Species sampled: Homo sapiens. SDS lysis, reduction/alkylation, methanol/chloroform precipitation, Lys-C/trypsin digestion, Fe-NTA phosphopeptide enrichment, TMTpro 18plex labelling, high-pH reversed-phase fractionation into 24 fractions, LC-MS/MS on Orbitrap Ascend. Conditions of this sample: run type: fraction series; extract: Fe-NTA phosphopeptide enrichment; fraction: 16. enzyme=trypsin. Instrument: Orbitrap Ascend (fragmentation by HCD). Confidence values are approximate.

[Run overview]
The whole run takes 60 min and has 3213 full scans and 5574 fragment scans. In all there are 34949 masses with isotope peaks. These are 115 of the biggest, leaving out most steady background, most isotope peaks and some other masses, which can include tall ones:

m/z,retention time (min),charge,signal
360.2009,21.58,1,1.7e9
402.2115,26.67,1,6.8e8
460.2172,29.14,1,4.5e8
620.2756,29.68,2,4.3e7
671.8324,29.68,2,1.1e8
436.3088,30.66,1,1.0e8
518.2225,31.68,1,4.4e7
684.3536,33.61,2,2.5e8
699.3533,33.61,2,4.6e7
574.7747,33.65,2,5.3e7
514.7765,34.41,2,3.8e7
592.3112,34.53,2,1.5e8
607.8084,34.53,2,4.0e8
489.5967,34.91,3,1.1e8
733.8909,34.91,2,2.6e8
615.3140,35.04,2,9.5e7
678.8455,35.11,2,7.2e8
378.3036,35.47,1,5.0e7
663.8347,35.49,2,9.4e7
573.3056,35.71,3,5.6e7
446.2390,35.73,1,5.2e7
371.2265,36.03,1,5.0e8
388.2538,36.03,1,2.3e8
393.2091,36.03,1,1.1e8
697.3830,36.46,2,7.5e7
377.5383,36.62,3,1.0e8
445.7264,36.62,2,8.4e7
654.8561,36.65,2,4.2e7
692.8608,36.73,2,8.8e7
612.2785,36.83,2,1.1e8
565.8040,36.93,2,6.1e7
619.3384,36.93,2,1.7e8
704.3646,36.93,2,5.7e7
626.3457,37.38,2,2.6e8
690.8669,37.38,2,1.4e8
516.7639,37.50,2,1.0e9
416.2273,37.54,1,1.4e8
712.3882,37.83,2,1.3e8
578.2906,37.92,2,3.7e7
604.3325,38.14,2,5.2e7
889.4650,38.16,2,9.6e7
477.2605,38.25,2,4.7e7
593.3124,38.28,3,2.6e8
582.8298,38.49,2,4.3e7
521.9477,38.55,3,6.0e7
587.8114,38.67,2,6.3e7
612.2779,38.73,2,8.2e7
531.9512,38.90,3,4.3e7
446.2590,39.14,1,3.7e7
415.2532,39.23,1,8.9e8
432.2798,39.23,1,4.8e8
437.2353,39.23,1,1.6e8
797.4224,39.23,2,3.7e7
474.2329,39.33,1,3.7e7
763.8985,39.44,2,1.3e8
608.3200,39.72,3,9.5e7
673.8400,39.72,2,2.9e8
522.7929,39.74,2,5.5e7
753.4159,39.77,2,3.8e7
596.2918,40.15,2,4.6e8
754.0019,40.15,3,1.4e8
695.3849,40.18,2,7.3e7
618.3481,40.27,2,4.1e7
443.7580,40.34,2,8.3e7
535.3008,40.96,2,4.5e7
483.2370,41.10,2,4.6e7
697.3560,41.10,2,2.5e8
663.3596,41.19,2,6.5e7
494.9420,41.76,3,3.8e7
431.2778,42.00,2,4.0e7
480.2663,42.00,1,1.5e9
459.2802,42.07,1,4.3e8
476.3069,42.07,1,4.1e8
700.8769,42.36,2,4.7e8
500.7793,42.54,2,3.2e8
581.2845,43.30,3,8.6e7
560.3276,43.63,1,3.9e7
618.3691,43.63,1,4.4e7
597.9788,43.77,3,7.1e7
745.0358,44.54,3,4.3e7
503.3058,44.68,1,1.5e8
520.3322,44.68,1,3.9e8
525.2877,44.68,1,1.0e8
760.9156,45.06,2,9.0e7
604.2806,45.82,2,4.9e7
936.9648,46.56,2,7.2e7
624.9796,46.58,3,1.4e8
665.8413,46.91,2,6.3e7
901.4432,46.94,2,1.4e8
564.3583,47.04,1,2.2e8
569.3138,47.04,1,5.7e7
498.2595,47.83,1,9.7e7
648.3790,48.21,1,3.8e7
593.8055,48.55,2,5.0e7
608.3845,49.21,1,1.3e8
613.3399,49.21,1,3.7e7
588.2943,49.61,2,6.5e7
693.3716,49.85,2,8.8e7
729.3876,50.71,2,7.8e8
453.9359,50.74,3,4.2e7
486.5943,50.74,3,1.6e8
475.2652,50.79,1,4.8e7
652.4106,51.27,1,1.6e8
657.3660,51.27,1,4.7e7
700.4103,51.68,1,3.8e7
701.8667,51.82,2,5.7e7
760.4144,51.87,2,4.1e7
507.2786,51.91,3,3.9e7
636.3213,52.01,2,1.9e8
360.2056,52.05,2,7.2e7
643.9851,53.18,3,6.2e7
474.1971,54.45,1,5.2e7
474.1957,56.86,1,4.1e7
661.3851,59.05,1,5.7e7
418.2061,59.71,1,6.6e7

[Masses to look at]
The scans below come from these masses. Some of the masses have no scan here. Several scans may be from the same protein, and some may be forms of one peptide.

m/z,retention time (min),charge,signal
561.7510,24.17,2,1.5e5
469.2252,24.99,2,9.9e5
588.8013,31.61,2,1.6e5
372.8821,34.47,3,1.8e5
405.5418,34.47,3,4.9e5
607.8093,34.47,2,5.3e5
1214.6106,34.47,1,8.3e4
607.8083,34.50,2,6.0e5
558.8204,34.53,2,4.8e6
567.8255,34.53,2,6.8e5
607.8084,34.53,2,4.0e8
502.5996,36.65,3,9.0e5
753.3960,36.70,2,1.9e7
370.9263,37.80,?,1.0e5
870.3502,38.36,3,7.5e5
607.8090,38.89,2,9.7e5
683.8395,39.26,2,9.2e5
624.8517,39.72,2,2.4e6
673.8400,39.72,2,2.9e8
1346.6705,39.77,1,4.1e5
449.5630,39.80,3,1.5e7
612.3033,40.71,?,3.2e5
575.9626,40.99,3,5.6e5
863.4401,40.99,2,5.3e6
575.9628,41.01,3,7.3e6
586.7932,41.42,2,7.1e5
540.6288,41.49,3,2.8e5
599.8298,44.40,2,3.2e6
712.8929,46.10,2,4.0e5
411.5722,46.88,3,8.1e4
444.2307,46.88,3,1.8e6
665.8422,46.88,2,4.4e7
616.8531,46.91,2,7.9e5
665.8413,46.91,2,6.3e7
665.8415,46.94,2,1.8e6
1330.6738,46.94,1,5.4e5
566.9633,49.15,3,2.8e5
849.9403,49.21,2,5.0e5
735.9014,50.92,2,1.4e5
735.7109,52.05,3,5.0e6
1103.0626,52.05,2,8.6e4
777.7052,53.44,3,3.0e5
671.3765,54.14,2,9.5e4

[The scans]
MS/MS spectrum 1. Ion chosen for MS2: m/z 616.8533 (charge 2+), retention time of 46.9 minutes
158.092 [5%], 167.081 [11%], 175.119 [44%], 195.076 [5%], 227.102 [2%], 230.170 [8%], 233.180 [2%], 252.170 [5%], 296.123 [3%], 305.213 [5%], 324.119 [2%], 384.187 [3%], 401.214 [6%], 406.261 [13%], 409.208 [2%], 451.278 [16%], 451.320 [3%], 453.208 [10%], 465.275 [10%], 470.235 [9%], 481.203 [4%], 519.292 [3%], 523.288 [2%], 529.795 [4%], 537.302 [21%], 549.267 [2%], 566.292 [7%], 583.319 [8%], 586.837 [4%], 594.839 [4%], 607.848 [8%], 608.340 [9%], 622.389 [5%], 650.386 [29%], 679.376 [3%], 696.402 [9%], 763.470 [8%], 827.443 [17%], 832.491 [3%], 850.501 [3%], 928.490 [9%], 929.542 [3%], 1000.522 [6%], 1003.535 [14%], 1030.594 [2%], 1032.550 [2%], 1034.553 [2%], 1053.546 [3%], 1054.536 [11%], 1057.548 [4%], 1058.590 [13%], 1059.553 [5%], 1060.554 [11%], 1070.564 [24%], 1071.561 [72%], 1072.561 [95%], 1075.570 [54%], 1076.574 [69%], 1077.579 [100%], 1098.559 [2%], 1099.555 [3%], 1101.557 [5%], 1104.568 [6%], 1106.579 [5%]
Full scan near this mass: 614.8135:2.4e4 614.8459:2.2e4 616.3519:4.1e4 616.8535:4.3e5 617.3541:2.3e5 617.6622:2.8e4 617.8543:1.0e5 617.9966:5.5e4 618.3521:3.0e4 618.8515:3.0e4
Top candidate: (tmtpro)-TMIIS(-h2o)PER
Estimated probability: 90%
Peak annotations:
y1 175.12
b3 650.39
b2 537.30
y7 827.44
b1 406.26
b7 1058.59
y4-NH3 453.21
y6 696.40
prec-NH3(2+) 608.34
y4 470.24
b4 763.47
y5 583.32
prec-H2O(2+) 607.85
y5-NH3 566.29
y3 401.21
y1-NH3 158.09
a3 622.39
tag ion 305.21
b6 929.54
y6-NH3 679.38
b5 832.49
b2-H2O 519.29
internal-S(-h2o)PE 296.12
y3-NH3 384.19
a7 1030.59
internal-IS(-h2o)PE 409.21

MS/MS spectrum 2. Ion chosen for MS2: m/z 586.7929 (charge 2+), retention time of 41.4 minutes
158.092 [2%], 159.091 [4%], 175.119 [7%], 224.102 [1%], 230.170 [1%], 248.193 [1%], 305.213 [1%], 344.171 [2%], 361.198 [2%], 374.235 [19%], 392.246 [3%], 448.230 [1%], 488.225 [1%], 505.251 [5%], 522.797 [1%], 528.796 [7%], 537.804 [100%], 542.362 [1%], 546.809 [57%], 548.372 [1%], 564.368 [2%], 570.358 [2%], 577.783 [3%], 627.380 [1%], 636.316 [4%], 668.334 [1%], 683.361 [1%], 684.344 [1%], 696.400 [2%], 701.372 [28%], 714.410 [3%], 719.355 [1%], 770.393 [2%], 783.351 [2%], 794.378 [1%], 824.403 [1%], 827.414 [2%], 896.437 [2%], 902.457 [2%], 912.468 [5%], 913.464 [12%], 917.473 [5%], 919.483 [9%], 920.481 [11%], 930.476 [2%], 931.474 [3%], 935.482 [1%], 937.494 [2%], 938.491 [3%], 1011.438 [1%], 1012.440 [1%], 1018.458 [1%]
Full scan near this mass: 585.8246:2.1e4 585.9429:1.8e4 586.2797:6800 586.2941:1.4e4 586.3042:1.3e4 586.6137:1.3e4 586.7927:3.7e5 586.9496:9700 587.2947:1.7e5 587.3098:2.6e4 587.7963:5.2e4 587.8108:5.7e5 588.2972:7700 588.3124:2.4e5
Top candidate: (tmtpro)-S(ph)PVGSWR
Estimated probability: 99%
Peak annotations:
prec-H3PO4(2+) 537.80
y6 701.37
y1 175.12
y4 505.25
immonium W 159.09
b5-H3PO4 714.41
prec-H2O(2+) 577.78
y1-NH3 158.09
y2-NH3 344.17
y2 361.20
b3-H3PO4 570.36
y3 448.23
b4-H3PO4 627.38
y6-H2O 683.36
y4-NH3 488.23
b3 668.33
tag ion 305.21
b5-H2O 794.38
y6-NH3 684.34

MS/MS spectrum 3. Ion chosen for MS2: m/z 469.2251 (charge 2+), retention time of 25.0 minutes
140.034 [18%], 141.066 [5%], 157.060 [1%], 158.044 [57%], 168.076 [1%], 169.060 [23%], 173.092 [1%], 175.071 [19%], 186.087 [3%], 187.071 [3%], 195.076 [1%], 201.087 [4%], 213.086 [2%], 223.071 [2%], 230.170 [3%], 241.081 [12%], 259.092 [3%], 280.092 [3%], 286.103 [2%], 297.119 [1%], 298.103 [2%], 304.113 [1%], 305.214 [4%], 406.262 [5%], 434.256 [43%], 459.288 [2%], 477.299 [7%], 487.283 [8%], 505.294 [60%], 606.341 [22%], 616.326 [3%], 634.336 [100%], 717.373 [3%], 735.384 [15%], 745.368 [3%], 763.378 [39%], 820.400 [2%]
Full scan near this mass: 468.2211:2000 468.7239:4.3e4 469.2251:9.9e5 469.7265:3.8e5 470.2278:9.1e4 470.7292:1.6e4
Top candidate: none found

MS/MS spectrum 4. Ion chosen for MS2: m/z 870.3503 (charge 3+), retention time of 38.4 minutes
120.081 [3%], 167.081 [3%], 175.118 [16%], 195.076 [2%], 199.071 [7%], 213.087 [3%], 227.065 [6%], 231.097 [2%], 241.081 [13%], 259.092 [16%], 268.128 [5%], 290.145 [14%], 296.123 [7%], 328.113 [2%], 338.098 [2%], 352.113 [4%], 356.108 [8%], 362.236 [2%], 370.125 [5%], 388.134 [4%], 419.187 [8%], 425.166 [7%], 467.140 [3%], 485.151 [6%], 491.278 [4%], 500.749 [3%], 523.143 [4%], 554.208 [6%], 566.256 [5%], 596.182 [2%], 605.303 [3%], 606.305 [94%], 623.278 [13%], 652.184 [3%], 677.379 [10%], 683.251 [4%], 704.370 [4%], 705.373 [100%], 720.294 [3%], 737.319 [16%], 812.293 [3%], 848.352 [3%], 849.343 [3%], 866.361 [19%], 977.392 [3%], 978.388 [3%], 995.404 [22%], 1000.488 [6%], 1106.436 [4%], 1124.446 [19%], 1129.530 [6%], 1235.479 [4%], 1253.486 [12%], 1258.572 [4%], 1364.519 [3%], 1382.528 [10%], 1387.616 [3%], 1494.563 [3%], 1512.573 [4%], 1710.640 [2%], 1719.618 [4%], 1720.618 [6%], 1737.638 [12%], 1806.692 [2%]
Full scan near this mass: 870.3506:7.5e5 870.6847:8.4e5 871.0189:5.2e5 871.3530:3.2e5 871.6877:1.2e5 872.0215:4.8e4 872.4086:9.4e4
Top candidate: (tmtpro)-GEDVPS(ph)EEEEEEENGFEDR
Estimated probability: 99%
Peak annotations:
b4 705.37
b3 606.31
y8 995.40
y9 1124.45
y7 866.36
y1 175.12
y6 737.32
internal-EE 259.09
y2 290.15
internal-EE-H2O 241.08
y5 623.28
y10 1253.49
a4 677.38
y11 1382.53
y3 419.19
b7-H3PO4 1000.49
y9-NH3(2+) 554.21
b8-H3PO4 1129.53
y4 566.26
internal-EEE-H2O 370.13
internal-EEE 388.13
b2 491.28
y11-NH3(2+) 683.25
y9-H2O 1106.44
internal-PS(ph)EE 523.14
y10-H2O 1235.48
b9-H3PO4 1258.57
y11-H2O 1364.52
y7-H2O 848.35
y8-H2O isotope 978.39
y13-NH3(2+) 812.29
y7-NH3 849.34
y6-NH3 720.29
immonium F 120.08
y8-H2O 977.39
b10-H3PO4 1387.62
internal-PS(ph)EEE 652.18
internal-EE-CO 231.10
b1 362.24
y15-H3PO4 1806.69

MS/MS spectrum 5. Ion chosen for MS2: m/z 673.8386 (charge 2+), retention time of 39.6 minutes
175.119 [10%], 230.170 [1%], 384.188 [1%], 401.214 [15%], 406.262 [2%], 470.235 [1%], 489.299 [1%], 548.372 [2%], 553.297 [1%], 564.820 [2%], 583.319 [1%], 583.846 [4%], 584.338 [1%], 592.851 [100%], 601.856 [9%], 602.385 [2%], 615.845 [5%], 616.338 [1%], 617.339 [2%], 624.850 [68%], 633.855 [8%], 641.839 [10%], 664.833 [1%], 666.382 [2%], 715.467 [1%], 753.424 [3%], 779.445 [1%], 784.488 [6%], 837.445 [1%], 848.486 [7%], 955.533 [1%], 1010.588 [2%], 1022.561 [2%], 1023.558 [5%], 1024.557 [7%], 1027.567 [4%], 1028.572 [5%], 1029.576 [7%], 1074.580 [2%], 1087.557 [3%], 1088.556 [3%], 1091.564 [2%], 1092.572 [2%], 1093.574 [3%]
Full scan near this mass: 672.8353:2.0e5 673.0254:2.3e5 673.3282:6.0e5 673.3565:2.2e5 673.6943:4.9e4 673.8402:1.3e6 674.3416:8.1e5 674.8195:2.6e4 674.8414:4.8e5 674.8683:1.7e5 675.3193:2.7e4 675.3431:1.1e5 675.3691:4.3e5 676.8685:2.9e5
Relative to scan 1, this peptide measures about 113.97 Da heavier. Shared peaks include scan 1's b1, y1 and y3.
Top candidate: (tmtpro)-TM(ox)IIS(ph)PER
Estimated probability: 99%
Peak annotations:
prec-H3PO4(2+) 624.85
y3 401.21
y1 175.12
prec-CH4SO(2+) 641.84
b5-H3PO4 848.49
b1 406.26
b3-CH4SO 602.39
b3 666.38
b7-H3PO4 1074.58
y5-H3PO4 583.32
b2-CH4SO 489.30
b2 553.30
y4-H3PO4 470.24
prec-H2O(2+) 664.83
y3-NH3 384.19
b4-CH4SO 715.47

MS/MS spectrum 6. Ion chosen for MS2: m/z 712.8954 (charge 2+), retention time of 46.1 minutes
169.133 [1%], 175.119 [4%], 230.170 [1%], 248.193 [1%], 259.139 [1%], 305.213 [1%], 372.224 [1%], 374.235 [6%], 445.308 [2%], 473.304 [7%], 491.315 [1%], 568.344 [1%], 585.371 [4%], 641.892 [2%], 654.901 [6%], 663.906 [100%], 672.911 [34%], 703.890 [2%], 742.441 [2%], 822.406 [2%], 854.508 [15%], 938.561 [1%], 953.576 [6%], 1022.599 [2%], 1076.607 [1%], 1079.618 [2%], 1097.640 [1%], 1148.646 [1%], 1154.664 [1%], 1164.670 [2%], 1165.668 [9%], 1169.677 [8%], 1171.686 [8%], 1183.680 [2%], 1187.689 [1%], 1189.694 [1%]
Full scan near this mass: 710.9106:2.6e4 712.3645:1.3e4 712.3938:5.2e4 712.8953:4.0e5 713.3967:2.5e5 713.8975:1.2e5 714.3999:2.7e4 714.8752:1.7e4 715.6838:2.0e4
Top candidate: (tmtpro)-S(ph)VPATPVLTR
Estimated probability: 99%
Peak annotations:
prec-H3PO4(2+) 663.91
y8 854.51
b2-H3PO4 473.30
y9 953.58
y1 175.12
y5 585.37
b5-H3PO4 742.44
prec-H2O(2+) 703.89
b5-H2O 822.41
y5-NH3 568.34
y3-NH3 372.22
y2-NH3 259.14
tag ion 305.21
b7-H3PO4 938.56

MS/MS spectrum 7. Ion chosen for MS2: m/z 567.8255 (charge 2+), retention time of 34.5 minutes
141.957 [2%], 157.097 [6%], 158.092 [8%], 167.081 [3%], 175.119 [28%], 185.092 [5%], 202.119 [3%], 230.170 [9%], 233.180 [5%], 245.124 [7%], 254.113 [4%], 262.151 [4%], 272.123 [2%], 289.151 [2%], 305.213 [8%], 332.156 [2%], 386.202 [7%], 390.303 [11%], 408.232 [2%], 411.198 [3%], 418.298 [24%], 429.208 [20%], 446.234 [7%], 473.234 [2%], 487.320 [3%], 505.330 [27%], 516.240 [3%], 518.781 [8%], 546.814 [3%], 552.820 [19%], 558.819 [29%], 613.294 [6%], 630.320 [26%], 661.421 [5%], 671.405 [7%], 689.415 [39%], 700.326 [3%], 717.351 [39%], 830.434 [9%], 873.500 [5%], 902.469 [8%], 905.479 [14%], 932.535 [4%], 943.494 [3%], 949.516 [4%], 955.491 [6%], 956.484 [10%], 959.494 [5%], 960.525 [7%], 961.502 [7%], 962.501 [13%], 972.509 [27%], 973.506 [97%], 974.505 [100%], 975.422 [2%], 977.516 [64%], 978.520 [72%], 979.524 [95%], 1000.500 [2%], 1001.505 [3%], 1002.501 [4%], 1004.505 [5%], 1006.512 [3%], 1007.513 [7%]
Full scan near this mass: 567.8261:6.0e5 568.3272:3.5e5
Top candidate: (tmtpro)-LSPSPSSR
Estimated probability: 98%
Peak annotations:
b4 689.42
y7 717.35
prec-H2O(2+) 558.82
y1 175.12
b2 505.33
y6 630.32
b1 418.30
y4-NH3 429.21
a1 390.30
tag ion 305.21
y1-NH3 158.09
b7 960.53
y4 446.23
b4-H2O 671.41
y2-NH3 245.12
y6-NH3 613.29
a4 661.42
b6 873.50
y2 262.15
internal-SPS-H2O 254.11
a7 932.54
y7-NH3 700.33
b2-H2O 487.32
y5-NH3 516.24
y3-NH3 332.16
internal-SPS 272.12

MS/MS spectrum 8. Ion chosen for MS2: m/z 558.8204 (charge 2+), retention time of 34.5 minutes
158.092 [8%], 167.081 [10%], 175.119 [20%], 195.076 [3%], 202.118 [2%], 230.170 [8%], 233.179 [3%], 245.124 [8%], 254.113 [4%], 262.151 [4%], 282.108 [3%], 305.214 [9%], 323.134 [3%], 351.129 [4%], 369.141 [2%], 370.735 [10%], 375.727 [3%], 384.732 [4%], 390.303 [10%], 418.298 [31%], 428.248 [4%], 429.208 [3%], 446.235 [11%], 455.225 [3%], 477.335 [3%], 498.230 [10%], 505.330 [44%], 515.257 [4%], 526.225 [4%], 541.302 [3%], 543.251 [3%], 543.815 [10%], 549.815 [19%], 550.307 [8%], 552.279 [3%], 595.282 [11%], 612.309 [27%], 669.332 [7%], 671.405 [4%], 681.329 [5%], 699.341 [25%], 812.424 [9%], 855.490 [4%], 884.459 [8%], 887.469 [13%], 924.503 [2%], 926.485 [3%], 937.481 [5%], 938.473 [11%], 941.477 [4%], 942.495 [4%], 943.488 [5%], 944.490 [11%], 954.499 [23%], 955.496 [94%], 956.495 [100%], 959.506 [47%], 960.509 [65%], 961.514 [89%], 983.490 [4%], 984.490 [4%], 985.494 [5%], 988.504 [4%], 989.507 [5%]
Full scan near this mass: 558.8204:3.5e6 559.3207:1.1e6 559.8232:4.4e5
Against scan 7, the neutral mass is about 18.01 Da lighter. The peaks in common include scan 7's b1, b2, y1, y2 and y4. Moved by the same mass: that scan's b4 to 671.41, b6 to 855.49, y6 to 612.31, y7 to 699.34.
Top candidate: (tmtpro)-LSPS(-h2o)PSSR
Estimated probability: 90%
Peak annotations:
b2 505.33
b1 418.30
y6 612.31
y7 699.34
y1 175.12
prec-H2O(2+) 549.82
y4 446.24
y6-NH3 595.28
a1 390.30
y5-NH3 498.23
tag ion 305.21
y2-NH3 245.12
prec-NH3(2+) 550.31
y1-NH3 158.09
y7-H2O 681.33
b6 855.49
internal-SPS(-h2o) 254.11
b4 671.41
y5 515.26
y2 262.15
a2 477.34
y4-NH3 429.21
b7-H2O 924.50

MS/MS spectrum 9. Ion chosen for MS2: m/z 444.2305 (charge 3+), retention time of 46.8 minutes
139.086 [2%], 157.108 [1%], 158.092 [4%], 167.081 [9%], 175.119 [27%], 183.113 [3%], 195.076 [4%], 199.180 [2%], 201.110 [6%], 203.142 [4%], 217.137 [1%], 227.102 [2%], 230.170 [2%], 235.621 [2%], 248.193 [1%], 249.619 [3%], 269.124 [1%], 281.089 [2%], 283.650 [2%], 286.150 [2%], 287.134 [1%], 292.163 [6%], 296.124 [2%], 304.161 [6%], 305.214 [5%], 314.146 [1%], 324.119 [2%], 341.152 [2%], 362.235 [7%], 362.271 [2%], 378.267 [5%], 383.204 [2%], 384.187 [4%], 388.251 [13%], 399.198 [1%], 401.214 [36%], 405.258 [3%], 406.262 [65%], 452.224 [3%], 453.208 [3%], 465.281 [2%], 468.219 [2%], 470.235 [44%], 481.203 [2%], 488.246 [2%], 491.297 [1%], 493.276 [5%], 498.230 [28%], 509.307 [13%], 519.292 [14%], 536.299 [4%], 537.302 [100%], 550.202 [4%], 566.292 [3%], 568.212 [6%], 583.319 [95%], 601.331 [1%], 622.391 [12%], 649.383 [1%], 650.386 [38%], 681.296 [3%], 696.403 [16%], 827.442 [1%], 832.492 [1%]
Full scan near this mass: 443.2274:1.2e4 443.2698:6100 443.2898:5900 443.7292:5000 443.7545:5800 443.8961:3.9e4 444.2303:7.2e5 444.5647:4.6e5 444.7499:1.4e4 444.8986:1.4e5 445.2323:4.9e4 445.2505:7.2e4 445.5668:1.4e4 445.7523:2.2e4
Relative to scan 5, the neutral mass is about 15.99 Da lighter. Recurring here: that scan's b1, y1 and y3. Moved by the same mass: that scan's b2 to 537.30, b3 to 650.39.
Top candidate: (tmtpro)-TMIIS(ph)PER
Estimated probability: 99%
Peak annotations:
b2 537.30
y5-H3PO4 583.32
b1 406.26
y4-H3PO4 470.24
b3 650.39
y3 401.21
y1 175.12
y6-H3PO4 696.40
b2-H2O 519.29
a2 509.31
a3 622.39
y4 568.21
y3(2+) 201.11
y2 304.16
y5-H3PO4(2+) 292.16
tag ion 305.21
a1 378.27
y4-H2O 550.20
y3-NH3 384.19
y1-NH3 158.09
y5 681.30
internal-IS(ph) 281.09
y5(2+) 341.15
internal-PE 227.10
y4-H3PO4(2+) 235.62
y3-H2O 383.20
y2-H2O 286.15
y7-H3PO4 827.44
y2-NH3 287.13
b5-H3PO4 832.49
y1-H2O 157.11

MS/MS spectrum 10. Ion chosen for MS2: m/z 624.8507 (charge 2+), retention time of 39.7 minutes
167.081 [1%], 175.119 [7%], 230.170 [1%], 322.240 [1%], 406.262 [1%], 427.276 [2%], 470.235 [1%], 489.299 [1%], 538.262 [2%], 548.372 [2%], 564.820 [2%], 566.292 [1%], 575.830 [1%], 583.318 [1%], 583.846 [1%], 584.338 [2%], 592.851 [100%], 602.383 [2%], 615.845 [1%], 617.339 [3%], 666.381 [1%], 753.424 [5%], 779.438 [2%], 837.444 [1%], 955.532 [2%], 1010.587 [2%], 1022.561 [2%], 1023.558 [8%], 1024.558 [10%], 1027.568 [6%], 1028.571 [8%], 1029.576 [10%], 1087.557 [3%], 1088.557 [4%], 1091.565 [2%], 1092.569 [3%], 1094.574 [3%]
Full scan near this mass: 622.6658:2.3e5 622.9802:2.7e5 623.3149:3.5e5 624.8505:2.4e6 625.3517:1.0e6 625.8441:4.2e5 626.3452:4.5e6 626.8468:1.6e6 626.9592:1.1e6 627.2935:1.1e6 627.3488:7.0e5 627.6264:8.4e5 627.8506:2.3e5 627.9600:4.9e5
Top candidate: (tmtpro)-TM(ox)IIS(-h2o)PER
Estimated probability: 35%
Peak annotations:
prec-CH4SO(2+) 592.85
y1 175.12
b3-CH4SO 602.38
y7-CH4SO 779.44
b7-CH4SO 1010.59
b3 666.38
y5 583.32
b1 406.26
y4 470.24
prec-H2O(2+) 615.85
b2-CH4SO 489.30
y5-NH3 566.29

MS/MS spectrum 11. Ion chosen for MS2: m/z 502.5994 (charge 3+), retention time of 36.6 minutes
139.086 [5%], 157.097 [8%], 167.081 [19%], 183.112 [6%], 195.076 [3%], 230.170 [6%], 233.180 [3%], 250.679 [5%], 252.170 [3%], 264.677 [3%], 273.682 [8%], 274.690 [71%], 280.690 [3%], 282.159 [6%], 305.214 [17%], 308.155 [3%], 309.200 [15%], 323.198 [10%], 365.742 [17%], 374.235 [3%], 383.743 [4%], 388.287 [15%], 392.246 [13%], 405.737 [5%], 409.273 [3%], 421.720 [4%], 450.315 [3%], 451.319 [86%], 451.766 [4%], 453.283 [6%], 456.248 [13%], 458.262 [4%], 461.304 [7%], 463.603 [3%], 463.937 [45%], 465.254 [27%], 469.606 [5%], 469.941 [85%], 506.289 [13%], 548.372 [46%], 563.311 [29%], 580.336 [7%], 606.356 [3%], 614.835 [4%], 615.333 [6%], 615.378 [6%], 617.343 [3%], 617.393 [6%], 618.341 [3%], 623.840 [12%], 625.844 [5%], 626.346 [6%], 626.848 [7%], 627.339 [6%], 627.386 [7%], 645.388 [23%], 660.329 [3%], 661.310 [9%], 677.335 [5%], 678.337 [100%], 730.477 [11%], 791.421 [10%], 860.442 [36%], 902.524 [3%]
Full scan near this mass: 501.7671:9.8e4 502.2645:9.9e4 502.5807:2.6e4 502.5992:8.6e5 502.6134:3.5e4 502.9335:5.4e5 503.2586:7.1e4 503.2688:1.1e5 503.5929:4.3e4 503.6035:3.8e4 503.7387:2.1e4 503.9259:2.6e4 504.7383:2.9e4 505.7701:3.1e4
Top candidate: (tmtpro)-SNGDLS(ph)PK(tmtpro)
Estimated probability: 99%
Peak annotations:
b4 678.34
y1 451.32
prec-H3PO4(3+) 469.94
y2(2+) 274.69
y2 548.37
b6-H3PO4 860.44
b3 563.31
y4-H3PO4(2+) 365.74
tag ion 305.21
y3-H3PO4(2+) 309.20
b2 506.29
b1 392.25
y4-H3PO4 730.48
b5 791.42
b4-NH3 661.31
y3-H3PO4 617.39
y6-H3PO4(2+) 451.77
y6-H3PO4 902.52
b4-H2O 660.33

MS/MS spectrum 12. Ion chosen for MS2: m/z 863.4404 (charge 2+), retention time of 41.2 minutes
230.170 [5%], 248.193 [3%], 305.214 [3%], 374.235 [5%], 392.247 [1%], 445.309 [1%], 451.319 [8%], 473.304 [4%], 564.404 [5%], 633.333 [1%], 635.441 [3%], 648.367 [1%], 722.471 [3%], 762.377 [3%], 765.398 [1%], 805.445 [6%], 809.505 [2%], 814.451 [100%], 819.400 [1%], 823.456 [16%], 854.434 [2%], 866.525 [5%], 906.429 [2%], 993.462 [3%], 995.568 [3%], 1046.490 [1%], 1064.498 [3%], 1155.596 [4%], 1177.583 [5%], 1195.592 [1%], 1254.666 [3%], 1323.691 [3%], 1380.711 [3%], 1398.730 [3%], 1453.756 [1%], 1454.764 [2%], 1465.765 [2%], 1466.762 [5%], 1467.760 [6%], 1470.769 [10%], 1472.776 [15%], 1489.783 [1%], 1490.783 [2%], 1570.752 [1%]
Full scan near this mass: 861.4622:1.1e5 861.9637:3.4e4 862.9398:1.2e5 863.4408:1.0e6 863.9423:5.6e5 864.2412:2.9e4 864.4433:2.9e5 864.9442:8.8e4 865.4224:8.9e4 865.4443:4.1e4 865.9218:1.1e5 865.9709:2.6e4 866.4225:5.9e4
Top candidate: (tmtpro)-S(ph)VC(cam)EGSSALK(tmtpro)
Estimated probability: 99%
Peak annotations:
prec-H3PO4(2+) 814.45
y1 451.32
y6 866.53
b9-H3PO4 1177.58
y2 564.40
b2-H3PO4 473.30
y8 1155.60
y9 1254.67
b8-H3PO4 1064.50
y4 722.47
tag ion 305.21
y3 635.44
b4-H3PO4 762.38
b7-H3PO4 993.46
y7 995.57
b6-H3PO4 906.43
y5 809.51
prec-H2O(2+) 854.43
b5-H3PO4 819.40
b3-H3PO4 633.33

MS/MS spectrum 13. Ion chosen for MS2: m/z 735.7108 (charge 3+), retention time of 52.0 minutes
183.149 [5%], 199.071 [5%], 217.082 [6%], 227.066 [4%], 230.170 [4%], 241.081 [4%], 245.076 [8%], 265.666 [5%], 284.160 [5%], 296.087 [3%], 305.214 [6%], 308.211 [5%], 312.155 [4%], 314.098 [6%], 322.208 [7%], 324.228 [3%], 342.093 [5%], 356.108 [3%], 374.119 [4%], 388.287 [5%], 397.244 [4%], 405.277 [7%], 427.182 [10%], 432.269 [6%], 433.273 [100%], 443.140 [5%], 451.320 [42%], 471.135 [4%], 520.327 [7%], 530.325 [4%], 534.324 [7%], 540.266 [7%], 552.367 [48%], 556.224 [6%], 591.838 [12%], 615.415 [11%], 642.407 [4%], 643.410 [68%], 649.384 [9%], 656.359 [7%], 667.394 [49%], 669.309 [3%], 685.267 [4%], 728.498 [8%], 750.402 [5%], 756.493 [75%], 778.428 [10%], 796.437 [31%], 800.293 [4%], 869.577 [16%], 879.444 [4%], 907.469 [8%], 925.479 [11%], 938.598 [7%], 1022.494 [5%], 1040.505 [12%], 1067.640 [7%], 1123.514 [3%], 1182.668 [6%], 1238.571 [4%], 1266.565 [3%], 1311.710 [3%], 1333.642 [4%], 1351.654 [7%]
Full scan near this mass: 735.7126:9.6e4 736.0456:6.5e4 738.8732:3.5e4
Top candidate: (tmtpro)-QPLLLS(ph)EDEEDTK(tmtpro)
Estimated probability: 99%
Peak annotations:
b1 433.27
b4 756.49
b3 643.41
y3 667.39
y2 552.37
y1 451.32
y4 796.44
b5 869.58
y6 1040.51
y5 925.48
a3 615.42
y4-H2O 778.43
y3-H2O 649.38
internal-ED 245.08
a4 728.50
y5-H2O 907.47
y9-H3PO4 1351.65
a1 405.28
b7-H3PO4 1067.64
b6-H3PO4 938.60
tag ion 305.21
internal-DT 217.08
b8-H3PO4 1182.67
internal-DT-H2O 199.07
y6-H2O 1022.49
internal-EDE 374.12
b2 530.33
internal-ED-H2O 227.07
y8-H3PO4 1238.57
internal-EDE-H2O 356.11
b9-H3PO4 1311.71
internal-PLL 324.23

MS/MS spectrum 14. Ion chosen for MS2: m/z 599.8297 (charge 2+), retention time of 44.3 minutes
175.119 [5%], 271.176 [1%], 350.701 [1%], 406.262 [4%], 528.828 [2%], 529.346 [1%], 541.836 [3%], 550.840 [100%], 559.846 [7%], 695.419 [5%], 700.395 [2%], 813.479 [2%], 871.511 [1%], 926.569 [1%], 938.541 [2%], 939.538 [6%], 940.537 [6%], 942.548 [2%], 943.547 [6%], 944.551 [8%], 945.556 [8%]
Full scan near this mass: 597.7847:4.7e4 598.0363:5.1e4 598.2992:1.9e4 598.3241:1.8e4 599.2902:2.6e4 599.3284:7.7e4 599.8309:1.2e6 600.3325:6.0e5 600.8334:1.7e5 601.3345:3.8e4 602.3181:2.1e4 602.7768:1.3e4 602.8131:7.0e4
Top candidate: (tmtpro)-TPS(ph)QIIR
Estimated probability: 95%
Peak annotations:
prec-H3PO4(2+) 550.84
y1 175.12
y6-H3PO4 695.42
b1 406.26
b4-H3PO4 700.40
b5-H3PO4 813.48
b6-H3PO4 926.57
y2-NH3 271.18
y4 529.35

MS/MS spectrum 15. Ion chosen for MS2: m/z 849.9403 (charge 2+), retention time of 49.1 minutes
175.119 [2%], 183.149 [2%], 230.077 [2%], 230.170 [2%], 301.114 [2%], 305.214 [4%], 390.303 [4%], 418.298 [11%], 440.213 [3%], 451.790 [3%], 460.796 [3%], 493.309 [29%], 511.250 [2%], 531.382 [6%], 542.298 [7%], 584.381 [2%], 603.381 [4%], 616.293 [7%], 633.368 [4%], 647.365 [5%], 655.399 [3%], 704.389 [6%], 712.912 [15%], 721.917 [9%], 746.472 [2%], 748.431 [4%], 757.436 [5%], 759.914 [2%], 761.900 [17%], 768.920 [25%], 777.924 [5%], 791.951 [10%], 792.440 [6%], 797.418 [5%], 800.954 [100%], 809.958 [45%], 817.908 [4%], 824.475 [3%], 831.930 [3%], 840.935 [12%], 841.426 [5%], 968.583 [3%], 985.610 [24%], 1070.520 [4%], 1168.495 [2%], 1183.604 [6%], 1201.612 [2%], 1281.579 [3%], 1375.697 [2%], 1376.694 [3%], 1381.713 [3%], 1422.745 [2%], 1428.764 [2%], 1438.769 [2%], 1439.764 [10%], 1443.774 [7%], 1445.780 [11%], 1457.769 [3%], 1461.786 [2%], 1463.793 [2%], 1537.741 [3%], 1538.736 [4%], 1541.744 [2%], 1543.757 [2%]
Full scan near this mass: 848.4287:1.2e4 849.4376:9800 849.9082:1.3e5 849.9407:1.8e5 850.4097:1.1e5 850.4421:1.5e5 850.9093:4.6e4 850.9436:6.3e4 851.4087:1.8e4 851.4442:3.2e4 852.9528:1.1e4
Top candidate: (tmtpro)-LLGGTRT(ph)PINDAS
Estimated probability: 99%
Peak annotations:
prec-H3PO4(2+) 800.95
b7-H3PO4(2+) 493.31
b7-H3PO4 985.61
b11(2+) 761.90
b11-H3PO4(2+) 712.91
prec-H2O(2+) 840.94
b1 418.30
b7(2+) 542.30
y6 616.29
y12-H3PO4 1183.60
b2 531.38
b10(2+) 704.39
b12(2+) 797.42
prec-NH3(2+) 841.43
b9(2+) 647.37
a1 390.30
b12-H3PO4(2+) 748.43
y11-H3PO4 1070.52
tag ion 305.21
internal-PIND 440.21
y12 1281.58
b10-H3PO4(2+) 655.40
b6(2+) 451.79
internal-NDA 301.11
internal-ND 230.08
b5 746.47
internal-PINDA 511.25
y11 1168.50

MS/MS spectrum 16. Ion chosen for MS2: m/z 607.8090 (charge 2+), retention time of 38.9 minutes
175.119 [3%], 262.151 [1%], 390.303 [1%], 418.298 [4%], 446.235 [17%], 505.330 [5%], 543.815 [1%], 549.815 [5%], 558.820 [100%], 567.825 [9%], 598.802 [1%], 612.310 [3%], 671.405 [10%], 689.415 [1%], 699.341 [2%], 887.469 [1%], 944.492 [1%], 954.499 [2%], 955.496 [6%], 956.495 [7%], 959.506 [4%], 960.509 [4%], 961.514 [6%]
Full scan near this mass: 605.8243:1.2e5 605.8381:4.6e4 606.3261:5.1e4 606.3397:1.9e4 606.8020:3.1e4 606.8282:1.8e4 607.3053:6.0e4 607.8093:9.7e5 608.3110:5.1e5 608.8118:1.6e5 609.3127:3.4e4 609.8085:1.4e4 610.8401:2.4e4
Relative to scan 7, the neutral mass is about 79.97 Da heavier. Shared peaks include that scan's b1, b2, y1, y2 and y4.
Top candidate: (tmtpro)-LSPS(ph)PSSR
Estimated probability: 95%
Peak annotations:
prec-H3PO4(2+) 558.82
y4 446.24
b4-H3PO4 671.41
b2 505.33
b1 418.30
y6-H3PO4 612.31
y1 175.12
y7-H3PO4 699.34
y2 262.15
prec-H2O(2+) 598.80
a1 390.30

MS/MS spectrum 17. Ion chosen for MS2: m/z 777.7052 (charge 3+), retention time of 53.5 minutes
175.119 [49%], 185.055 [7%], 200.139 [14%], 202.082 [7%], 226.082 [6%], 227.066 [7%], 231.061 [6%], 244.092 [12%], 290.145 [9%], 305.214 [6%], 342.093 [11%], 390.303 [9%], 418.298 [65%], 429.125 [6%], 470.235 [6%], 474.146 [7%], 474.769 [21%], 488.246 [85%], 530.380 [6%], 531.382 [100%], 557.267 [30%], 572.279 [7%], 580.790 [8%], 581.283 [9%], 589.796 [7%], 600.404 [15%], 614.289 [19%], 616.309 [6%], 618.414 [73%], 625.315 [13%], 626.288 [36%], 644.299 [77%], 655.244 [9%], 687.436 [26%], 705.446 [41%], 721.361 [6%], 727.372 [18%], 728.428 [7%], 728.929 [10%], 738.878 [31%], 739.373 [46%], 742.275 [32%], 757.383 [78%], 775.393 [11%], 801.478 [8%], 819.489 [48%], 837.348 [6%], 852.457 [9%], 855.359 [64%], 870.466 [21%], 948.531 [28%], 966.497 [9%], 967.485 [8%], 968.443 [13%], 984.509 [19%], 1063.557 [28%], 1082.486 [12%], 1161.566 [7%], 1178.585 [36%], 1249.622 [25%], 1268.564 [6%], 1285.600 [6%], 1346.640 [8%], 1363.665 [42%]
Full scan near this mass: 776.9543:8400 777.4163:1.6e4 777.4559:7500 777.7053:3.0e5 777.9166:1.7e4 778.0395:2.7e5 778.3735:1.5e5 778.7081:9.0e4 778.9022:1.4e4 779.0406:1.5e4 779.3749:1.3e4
Top candidate: (tmtpro)-LLSSNEDDANILSS(ph)PTDR
Estimated probability: 98%
Peak annotations:
b2 531.38
y4 488.25
y7-H3PO4 757.38
y6-H3PO4 644.30
b3 618.41
b1 418.30
y7 855.36
y1 175.12
b5 819.49
b10 1363.67
b4 705.45
b8 1178.59
y6 742.28
y5-H3PO4 557.27
b7 1063.56
b6 948.53
b4-H2O 687.44
b9 1249.62
y8-H3PO4 870.47
y9-H3PO4 984.51
b3-H2O 600.40
y8 968.44
internal-NE 244.09
y9 1082.49
y5 655.24
a1 390.30
y2 290.15
b5-H2O 801.48
b10-NH3 1346.64
internal-NEDD 474.15
internal-SN 202.08
b8-NH3 1161.57
tag ion 305.21
y4-H2O 470.24
y7-H2O 837.35
internal-DD 231.06
y12-H3PO4 1285.60
internal-NE-H2O 226.08

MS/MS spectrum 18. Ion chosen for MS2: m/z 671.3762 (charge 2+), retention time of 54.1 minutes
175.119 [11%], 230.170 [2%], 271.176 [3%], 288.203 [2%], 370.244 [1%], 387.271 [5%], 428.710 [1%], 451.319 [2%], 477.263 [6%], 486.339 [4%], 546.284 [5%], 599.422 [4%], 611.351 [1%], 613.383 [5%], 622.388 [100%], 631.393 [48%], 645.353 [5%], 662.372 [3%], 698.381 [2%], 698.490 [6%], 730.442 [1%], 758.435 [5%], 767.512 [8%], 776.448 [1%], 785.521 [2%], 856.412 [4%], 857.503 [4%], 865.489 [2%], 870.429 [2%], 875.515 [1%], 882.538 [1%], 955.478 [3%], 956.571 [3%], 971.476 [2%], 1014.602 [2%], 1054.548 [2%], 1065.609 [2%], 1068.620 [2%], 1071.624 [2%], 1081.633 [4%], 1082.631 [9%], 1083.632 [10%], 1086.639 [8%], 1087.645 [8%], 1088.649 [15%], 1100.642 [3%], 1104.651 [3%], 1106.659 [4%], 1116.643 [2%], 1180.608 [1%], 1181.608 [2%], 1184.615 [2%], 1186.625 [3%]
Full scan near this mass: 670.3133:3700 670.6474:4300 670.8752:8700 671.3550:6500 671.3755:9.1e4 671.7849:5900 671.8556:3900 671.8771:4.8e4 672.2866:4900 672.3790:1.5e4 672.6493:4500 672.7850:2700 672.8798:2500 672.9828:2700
Top candidate: (tmtpro)-GDS(ph)VIVVLR
Estimated probability: 99%
Peak annotations:
prec-H3PO4(2+) 622.39
y1 175.12
y7-H3PO4 767.51
y6 698.49
b2 477.26
b4-H3PO4 645.35
b5-H3PO4 758.44
y3 387.27
b3-H3PO4 546.28
y4 486.34
b5 856.41
b6-H3PO4 857.50
y5 599.42
prec-H2O(2+) 662.37
b6 955.48
y2-NH3 271.18
b7-H3PO4 956.57
y7 865.49
y2 288.20
b7 1054.55
y3-NH3 370.24
y8-H3PO4 882.54

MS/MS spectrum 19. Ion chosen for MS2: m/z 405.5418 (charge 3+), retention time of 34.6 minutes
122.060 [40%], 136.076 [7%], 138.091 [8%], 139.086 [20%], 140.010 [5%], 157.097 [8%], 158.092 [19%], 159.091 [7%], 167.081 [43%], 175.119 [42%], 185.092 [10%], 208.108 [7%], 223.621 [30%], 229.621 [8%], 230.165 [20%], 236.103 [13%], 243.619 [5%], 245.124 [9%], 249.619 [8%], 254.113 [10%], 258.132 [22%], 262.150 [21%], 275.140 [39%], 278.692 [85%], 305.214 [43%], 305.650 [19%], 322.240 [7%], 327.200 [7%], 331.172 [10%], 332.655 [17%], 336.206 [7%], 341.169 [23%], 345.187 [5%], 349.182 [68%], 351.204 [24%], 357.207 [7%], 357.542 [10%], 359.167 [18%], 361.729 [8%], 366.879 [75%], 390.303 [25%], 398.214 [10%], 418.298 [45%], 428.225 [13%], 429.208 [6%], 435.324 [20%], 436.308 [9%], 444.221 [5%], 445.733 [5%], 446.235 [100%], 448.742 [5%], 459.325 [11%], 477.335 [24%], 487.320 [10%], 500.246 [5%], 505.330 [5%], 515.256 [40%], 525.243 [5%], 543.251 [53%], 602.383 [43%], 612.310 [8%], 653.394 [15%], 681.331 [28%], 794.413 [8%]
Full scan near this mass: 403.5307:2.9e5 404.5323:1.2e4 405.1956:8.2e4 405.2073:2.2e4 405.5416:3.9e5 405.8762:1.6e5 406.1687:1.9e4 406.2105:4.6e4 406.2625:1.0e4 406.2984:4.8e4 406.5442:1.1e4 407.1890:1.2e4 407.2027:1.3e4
Same neutral mass as scan 16, in a different charge state, but 4 min earlier. The peaks in common include that scan's b1, b2, y1, y2 and y4.
Top candidate: (tmtpro)-LSPS(ph)PSSR
Estimated probability: 98%
Peak annotations:
y4 446.24
y3 349.18
b1 418.30
internal-SP-H2O 167.08
tag ion 305.21
b3 602.38
y1 175.12
y5-H3PO4 515.26
y4(2+) 223.62
a1 390.30
a2 477.34
y5-H3PO4(2+) 258.13
y2 262.15
y1-NH3 158.09
y4-H2O 428.23
b2-H2O 487.32
internal-SP 185.09
y3-H2O 331.17
y2-NH3 245.12
y6-H3PO4 612.31
internal-SP-CO 157.10
y4-NH3 429.21
b2 505.33

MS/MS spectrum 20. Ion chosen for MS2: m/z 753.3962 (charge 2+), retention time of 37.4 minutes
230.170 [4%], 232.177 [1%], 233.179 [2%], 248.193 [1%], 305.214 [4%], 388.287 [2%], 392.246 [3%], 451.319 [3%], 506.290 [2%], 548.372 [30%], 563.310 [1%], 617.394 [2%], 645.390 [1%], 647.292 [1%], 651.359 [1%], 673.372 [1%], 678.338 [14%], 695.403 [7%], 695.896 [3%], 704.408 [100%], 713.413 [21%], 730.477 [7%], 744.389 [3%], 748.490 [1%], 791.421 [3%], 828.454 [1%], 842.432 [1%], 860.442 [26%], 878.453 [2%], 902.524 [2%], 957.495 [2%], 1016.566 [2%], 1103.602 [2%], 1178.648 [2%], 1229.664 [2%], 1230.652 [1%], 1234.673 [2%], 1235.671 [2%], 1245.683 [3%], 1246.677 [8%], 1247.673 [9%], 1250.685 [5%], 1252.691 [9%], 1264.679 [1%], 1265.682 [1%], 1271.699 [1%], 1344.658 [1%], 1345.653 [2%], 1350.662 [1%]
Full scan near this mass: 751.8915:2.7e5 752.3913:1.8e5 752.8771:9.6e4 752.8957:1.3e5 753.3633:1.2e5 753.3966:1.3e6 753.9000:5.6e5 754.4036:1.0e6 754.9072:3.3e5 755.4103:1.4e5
The same neutral mass as scan 11, at another charge. The peaks in common include that scan's b1, b2, b3, b4, b5, y1 and y2.
Top candidate: (tmtpro)-SNGDLS(ph)PK(tmtpro)
Estimated probability: 99%
Peak annotations:
prec-H3PO4(2+) 704.41
y2 548.37
b6-H3PO4 860.44
b4 678.34
y4-H3PO4 730.48
tag ion 305.21
y1 451.32
prec-H2O(2+) 744.39
b5 791.42
b1 392.25
y3-H3PO4 617.39
y7-H3PO4 1016.57
b2 506.29
b7-H3PO4 957.50
y6-H3PO4 902.52
y4 828.45
b3 563.31

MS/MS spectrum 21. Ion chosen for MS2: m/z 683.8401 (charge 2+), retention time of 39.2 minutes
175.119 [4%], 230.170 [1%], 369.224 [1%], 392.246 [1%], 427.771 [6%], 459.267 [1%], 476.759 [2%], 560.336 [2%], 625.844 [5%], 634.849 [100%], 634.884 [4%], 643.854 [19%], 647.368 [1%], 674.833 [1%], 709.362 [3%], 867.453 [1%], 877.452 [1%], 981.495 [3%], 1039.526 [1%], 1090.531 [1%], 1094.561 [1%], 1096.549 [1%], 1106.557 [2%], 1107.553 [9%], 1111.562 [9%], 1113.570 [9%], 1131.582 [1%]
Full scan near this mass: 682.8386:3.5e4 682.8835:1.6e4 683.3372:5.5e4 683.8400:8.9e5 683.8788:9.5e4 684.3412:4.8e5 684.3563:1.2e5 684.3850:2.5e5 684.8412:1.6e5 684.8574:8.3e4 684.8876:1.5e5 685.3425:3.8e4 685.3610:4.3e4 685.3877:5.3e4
Top candidate: (tmtpro)-SVS(ph)SYGNIR
Estimated probability: 95%
Peak annotations:
prec-H3PO4(2+) 634.85
y1 175.12
y6 709.36
b7-H3PO4 981.50
b3-H3PO4 560.34
y8-H3PO4 877.45
b1 392.25
b8-H3PO4 1094.56
y4 459.27
b4-H3PO4 647.37
b6-H3PO4 867.45
prec-H2O(2+) 674.83

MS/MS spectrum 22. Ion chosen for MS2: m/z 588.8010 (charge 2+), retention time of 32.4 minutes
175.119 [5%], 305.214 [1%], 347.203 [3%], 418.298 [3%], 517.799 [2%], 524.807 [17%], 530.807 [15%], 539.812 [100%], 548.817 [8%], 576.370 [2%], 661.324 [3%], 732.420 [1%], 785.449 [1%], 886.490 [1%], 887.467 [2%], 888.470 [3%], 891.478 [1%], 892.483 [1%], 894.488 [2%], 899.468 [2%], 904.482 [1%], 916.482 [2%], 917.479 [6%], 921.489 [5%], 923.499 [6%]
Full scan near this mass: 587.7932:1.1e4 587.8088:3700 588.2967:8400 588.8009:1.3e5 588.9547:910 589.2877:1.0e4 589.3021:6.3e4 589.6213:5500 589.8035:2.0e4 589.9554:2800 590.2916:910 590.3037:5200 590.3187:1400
Top candidate: (tmtpro)-ISASS(ph)ATR
Estimated probability: 55%
Close rivals: (tmtpro)-ISAS(ph)SATR (confidence 40%)
The peaks do not settle the modification site.
Peak annotations (best match):
prec-H3PO4(2+) 539.81
y1 175.12
y3 347.20
y7-H3PO4 661.32
b1 418.30
b3 576.37
b5-H3PO4 732.42
tag ion 305.21

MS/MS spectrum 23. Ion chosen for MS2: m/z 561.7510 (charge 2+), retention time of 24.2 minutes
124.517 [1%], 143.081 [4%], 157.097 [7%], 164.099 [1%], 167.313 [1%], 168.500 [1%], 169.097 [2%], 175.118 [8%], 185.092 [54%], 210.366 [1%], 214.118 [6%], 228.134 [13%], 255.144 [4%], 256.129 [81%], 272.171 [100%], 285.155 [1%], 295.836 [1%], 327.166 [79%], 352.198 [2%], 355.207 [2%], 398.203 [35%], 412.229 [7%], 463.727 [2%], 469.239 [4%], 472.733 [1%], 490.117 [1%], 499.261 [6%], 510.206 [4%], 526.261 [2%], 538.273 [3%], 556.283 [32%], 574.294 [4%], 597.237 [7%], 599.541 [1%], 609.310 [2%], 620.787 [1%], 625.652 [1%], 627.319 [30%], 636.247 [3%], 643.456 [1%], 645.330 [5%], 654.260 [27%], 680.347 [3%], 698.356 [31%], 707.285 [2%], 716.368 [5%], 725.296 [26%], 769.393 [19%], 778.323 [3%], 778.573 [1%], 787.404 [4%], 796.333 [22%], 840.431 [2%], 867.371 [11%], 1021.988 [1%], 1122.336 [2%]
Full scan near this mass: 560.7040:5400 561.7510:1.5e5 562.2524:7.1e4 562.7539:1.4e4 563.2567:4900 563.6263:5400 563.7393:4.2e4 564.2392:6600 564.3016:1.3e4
Top candidate: (ac)-AAAAAAGSGT(ph)PR
Estimated probability: 99%
Peak annotations:
y2 272.17
b3 256.13
b4 327.17
b2 185.09
b5 398.20
y6-H3PO4 556.28
y8-H3PO4 698.36
y7-H3PO4 627.32
y6 654.26
y7 725.30
y8 796.33
y9-H3PO4 769.39
a3 228.13
y9 867.37
y1 175.12
y4-H3PO4 412.23
y5 597.24
a2 157.10
internal-AAA 214.12
y5-H3PO4 499.26
internal-AA 143.08
y4 510.21
b6 469.24
y2-NH3 255.14
y6-H2O 636.25
y8-H2O 778.32
y7-H2O 707.29
b7 526.26
y3-H3PO4 355.21
y10-H3PO4 840.43
internal-AAAA 285.16

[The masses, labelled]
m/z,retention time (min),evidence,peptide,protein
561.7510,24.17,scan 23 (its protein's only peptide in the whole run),(ac)-AAAAAAGSGT(ph)PR,POLE4 (rests on one peptide)
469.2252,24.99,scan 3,unknown,-
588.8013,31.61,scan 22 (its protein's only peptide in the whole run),(tmtpro)-ISASS(ph)ATR (site uncertain),PXN (rests on one peptide)
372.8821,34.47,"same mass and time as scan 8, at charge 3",(tmtpro)-LSPS(-h2o)PSSR,LMNB2 (or a close relative)
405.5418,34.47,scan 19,(tmtpro)-LSPS(ph)PSSR,LMNB2 (or a close relative)
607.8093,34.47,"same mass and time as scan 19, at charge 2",(tmtpro)-LSPS(ph)PSSR,LMNB2 (or a close relative)
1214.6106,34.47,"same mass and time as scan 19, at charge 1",(tmtpro)-LSPS(ph)PSSR,LMNB2 (or a close relative)
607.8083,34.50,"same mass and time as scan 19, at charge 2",(tmtpro)-LSPS(ph)PSSR,LMNB2 (or a close relative)
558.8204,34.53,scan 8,(tmtpro)-LSPS(-h2o)PSSR,LMNB2 (or a close relative)
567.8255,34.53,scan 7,(tmtpro)-LSPSPSSR,LMNB2 (or a close relative)
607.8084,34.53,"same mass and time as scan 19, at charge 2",(tmtpro)-LSPS(ph)PSSR,LMNB2 (or a close relative)
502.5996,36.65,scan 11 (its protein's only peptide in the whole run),(tmtpro)-SNGDLS(ph)PK(tmtpro),MARCKSL1 (rests on one peptide)
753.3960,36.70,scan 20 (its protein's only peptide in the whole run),(tmtpro)-SNGDLS(ph)PK(tmtpro),MARCKSL1 (rests on one peptide)
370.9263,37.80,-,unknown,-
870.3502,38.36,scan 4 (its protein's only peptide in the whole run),(tmtpro)-GEDVPS(ph)EEEEEEENGFEDR,NOB1 (rests on one peptide)
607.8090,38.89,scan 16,(tmtpro)-LSPS(ph)PSSR,LMNB2 (or a close relative)
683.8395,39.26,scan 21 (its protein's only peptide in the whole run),(tmtpro)-SVS(ph)SYGNIR,RPTOR (rests on one peptide)
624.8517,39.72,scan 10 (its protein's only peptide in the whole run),(tmtpro)-TM(ox)IIS(-h2o)PER (only a guess),"SF3B1, if the peptide is right (rests on one peptide)"
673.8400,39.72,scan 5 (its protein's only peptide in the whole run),(tmtpro)-TM(ox)IIS(ph)PER,SF3B1 (rests on one peptide)
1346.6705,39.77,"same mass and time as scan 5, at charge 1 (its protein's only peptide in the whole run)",(tmtpro)-TM(ox)IIS(ph)PER,SF3B1 (rests on one peptide)
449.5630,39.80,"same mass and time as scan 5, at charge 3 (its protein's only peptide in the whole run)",(tmtpro)-TM(ox)IIS(ph)PER,SF3B1 (rests on one peptide)
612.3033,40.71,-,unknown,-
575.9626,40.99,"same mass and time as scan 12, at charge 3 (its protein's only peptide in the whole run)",(tmtpro)-S(ph)VC(cam)EGSSALK(tmtpro),LIFR (rests on one peptide)
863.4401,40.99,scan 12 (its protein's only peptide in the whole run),(tmtpro)-S(ph)VC(cam)EGSSALK(tmtpro),LIFR (rests on one peptide)
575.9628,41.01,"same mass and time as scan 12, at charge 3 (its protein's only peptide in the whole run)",(tmtpro)-S(ph)VC(cam)EGSSALK(tmtpro),LIFR (rests on one peptide)
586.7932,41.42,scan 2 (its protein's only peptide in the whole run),(tmtpro)-S(ph)PVGSWR,ARHGAP32 (rests on one peptide)
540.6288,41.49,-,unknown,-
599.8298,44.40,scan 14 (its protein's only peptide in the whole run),(tmtpro)-TPS(ph)QIIR,OTUD4 (rests on one peptide)
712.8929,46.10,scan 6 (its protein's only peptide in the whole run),(tmtpro)-S(ph)VPATPVLTR,CCDC120 (rests on one peptide)
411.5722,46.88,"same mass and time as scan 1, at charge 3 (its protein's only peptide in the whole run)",(tmtpro)-TMIIS(-h2o)PER,SF3B1 (rests on one peptide)
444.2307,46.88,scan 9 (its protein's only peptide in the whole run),(tmtpro)-TMIIS(ph)PER,SF3B1 (rests on one peptide)
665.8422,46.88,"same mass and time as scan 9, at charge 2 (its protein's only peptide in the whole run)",(tmtpro)-TMIIS(ph)PER,SF3B1 (rests on one peptide)
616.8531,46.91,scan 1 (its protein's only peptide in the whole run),(tmtpro)-TMIIS(-h2o)PER,SF3B1 (rests on one peptide)
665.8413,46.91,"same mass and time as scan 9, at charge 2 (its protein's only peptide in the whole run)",(tmtpro)-TMIIS(ph)PER,SF3B1 (rests on one peptide)
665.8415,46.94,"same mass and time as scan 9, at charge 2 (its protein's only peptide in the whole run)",(tmtpro)-TMIIS(ph)PER,SF3B1 (rests on one peptide)
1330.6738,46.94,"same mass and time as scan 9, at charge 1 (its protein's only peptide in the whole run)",(tmtpro)-TMIIS(ph)PER,SF3B1 (rests on one peptide)
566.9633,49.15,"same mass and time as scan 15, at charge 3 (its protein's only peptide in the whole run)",(tmtpro)-LLGGTRT(ph)PINDAS,SLC35F6 (rests on one peptide)
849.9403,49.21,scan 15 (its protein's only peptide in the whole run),(tmtpro)-LLGGTRT(ph)PINDAS,SLC35F6 (rests on one peptide)
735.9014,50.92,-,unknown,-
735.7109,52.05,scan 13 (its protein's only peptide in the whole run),(tmtpro)-QPLLLS(ph)EDEEDTK(tmtpro),EIF3CL (or a close relative) (rests on one peptide)
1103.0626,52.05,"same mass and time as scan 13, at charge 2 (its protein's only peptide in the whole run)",(tmtpro)-QPLLLS(ph)EDEEDTK(tmtpro),EIF3CL (or a close relative) (rests on one peptide)
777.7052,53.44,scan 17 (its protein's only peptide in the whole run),(tmtpro)-LLSSNEDDANILSS(ph)PTDR,MED24 (rests on one peptide)
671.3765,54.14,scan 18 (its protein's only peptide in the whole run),(tmtpro)-GDS(ph)VIVVLR,SNRPD2 (rests on one peptide)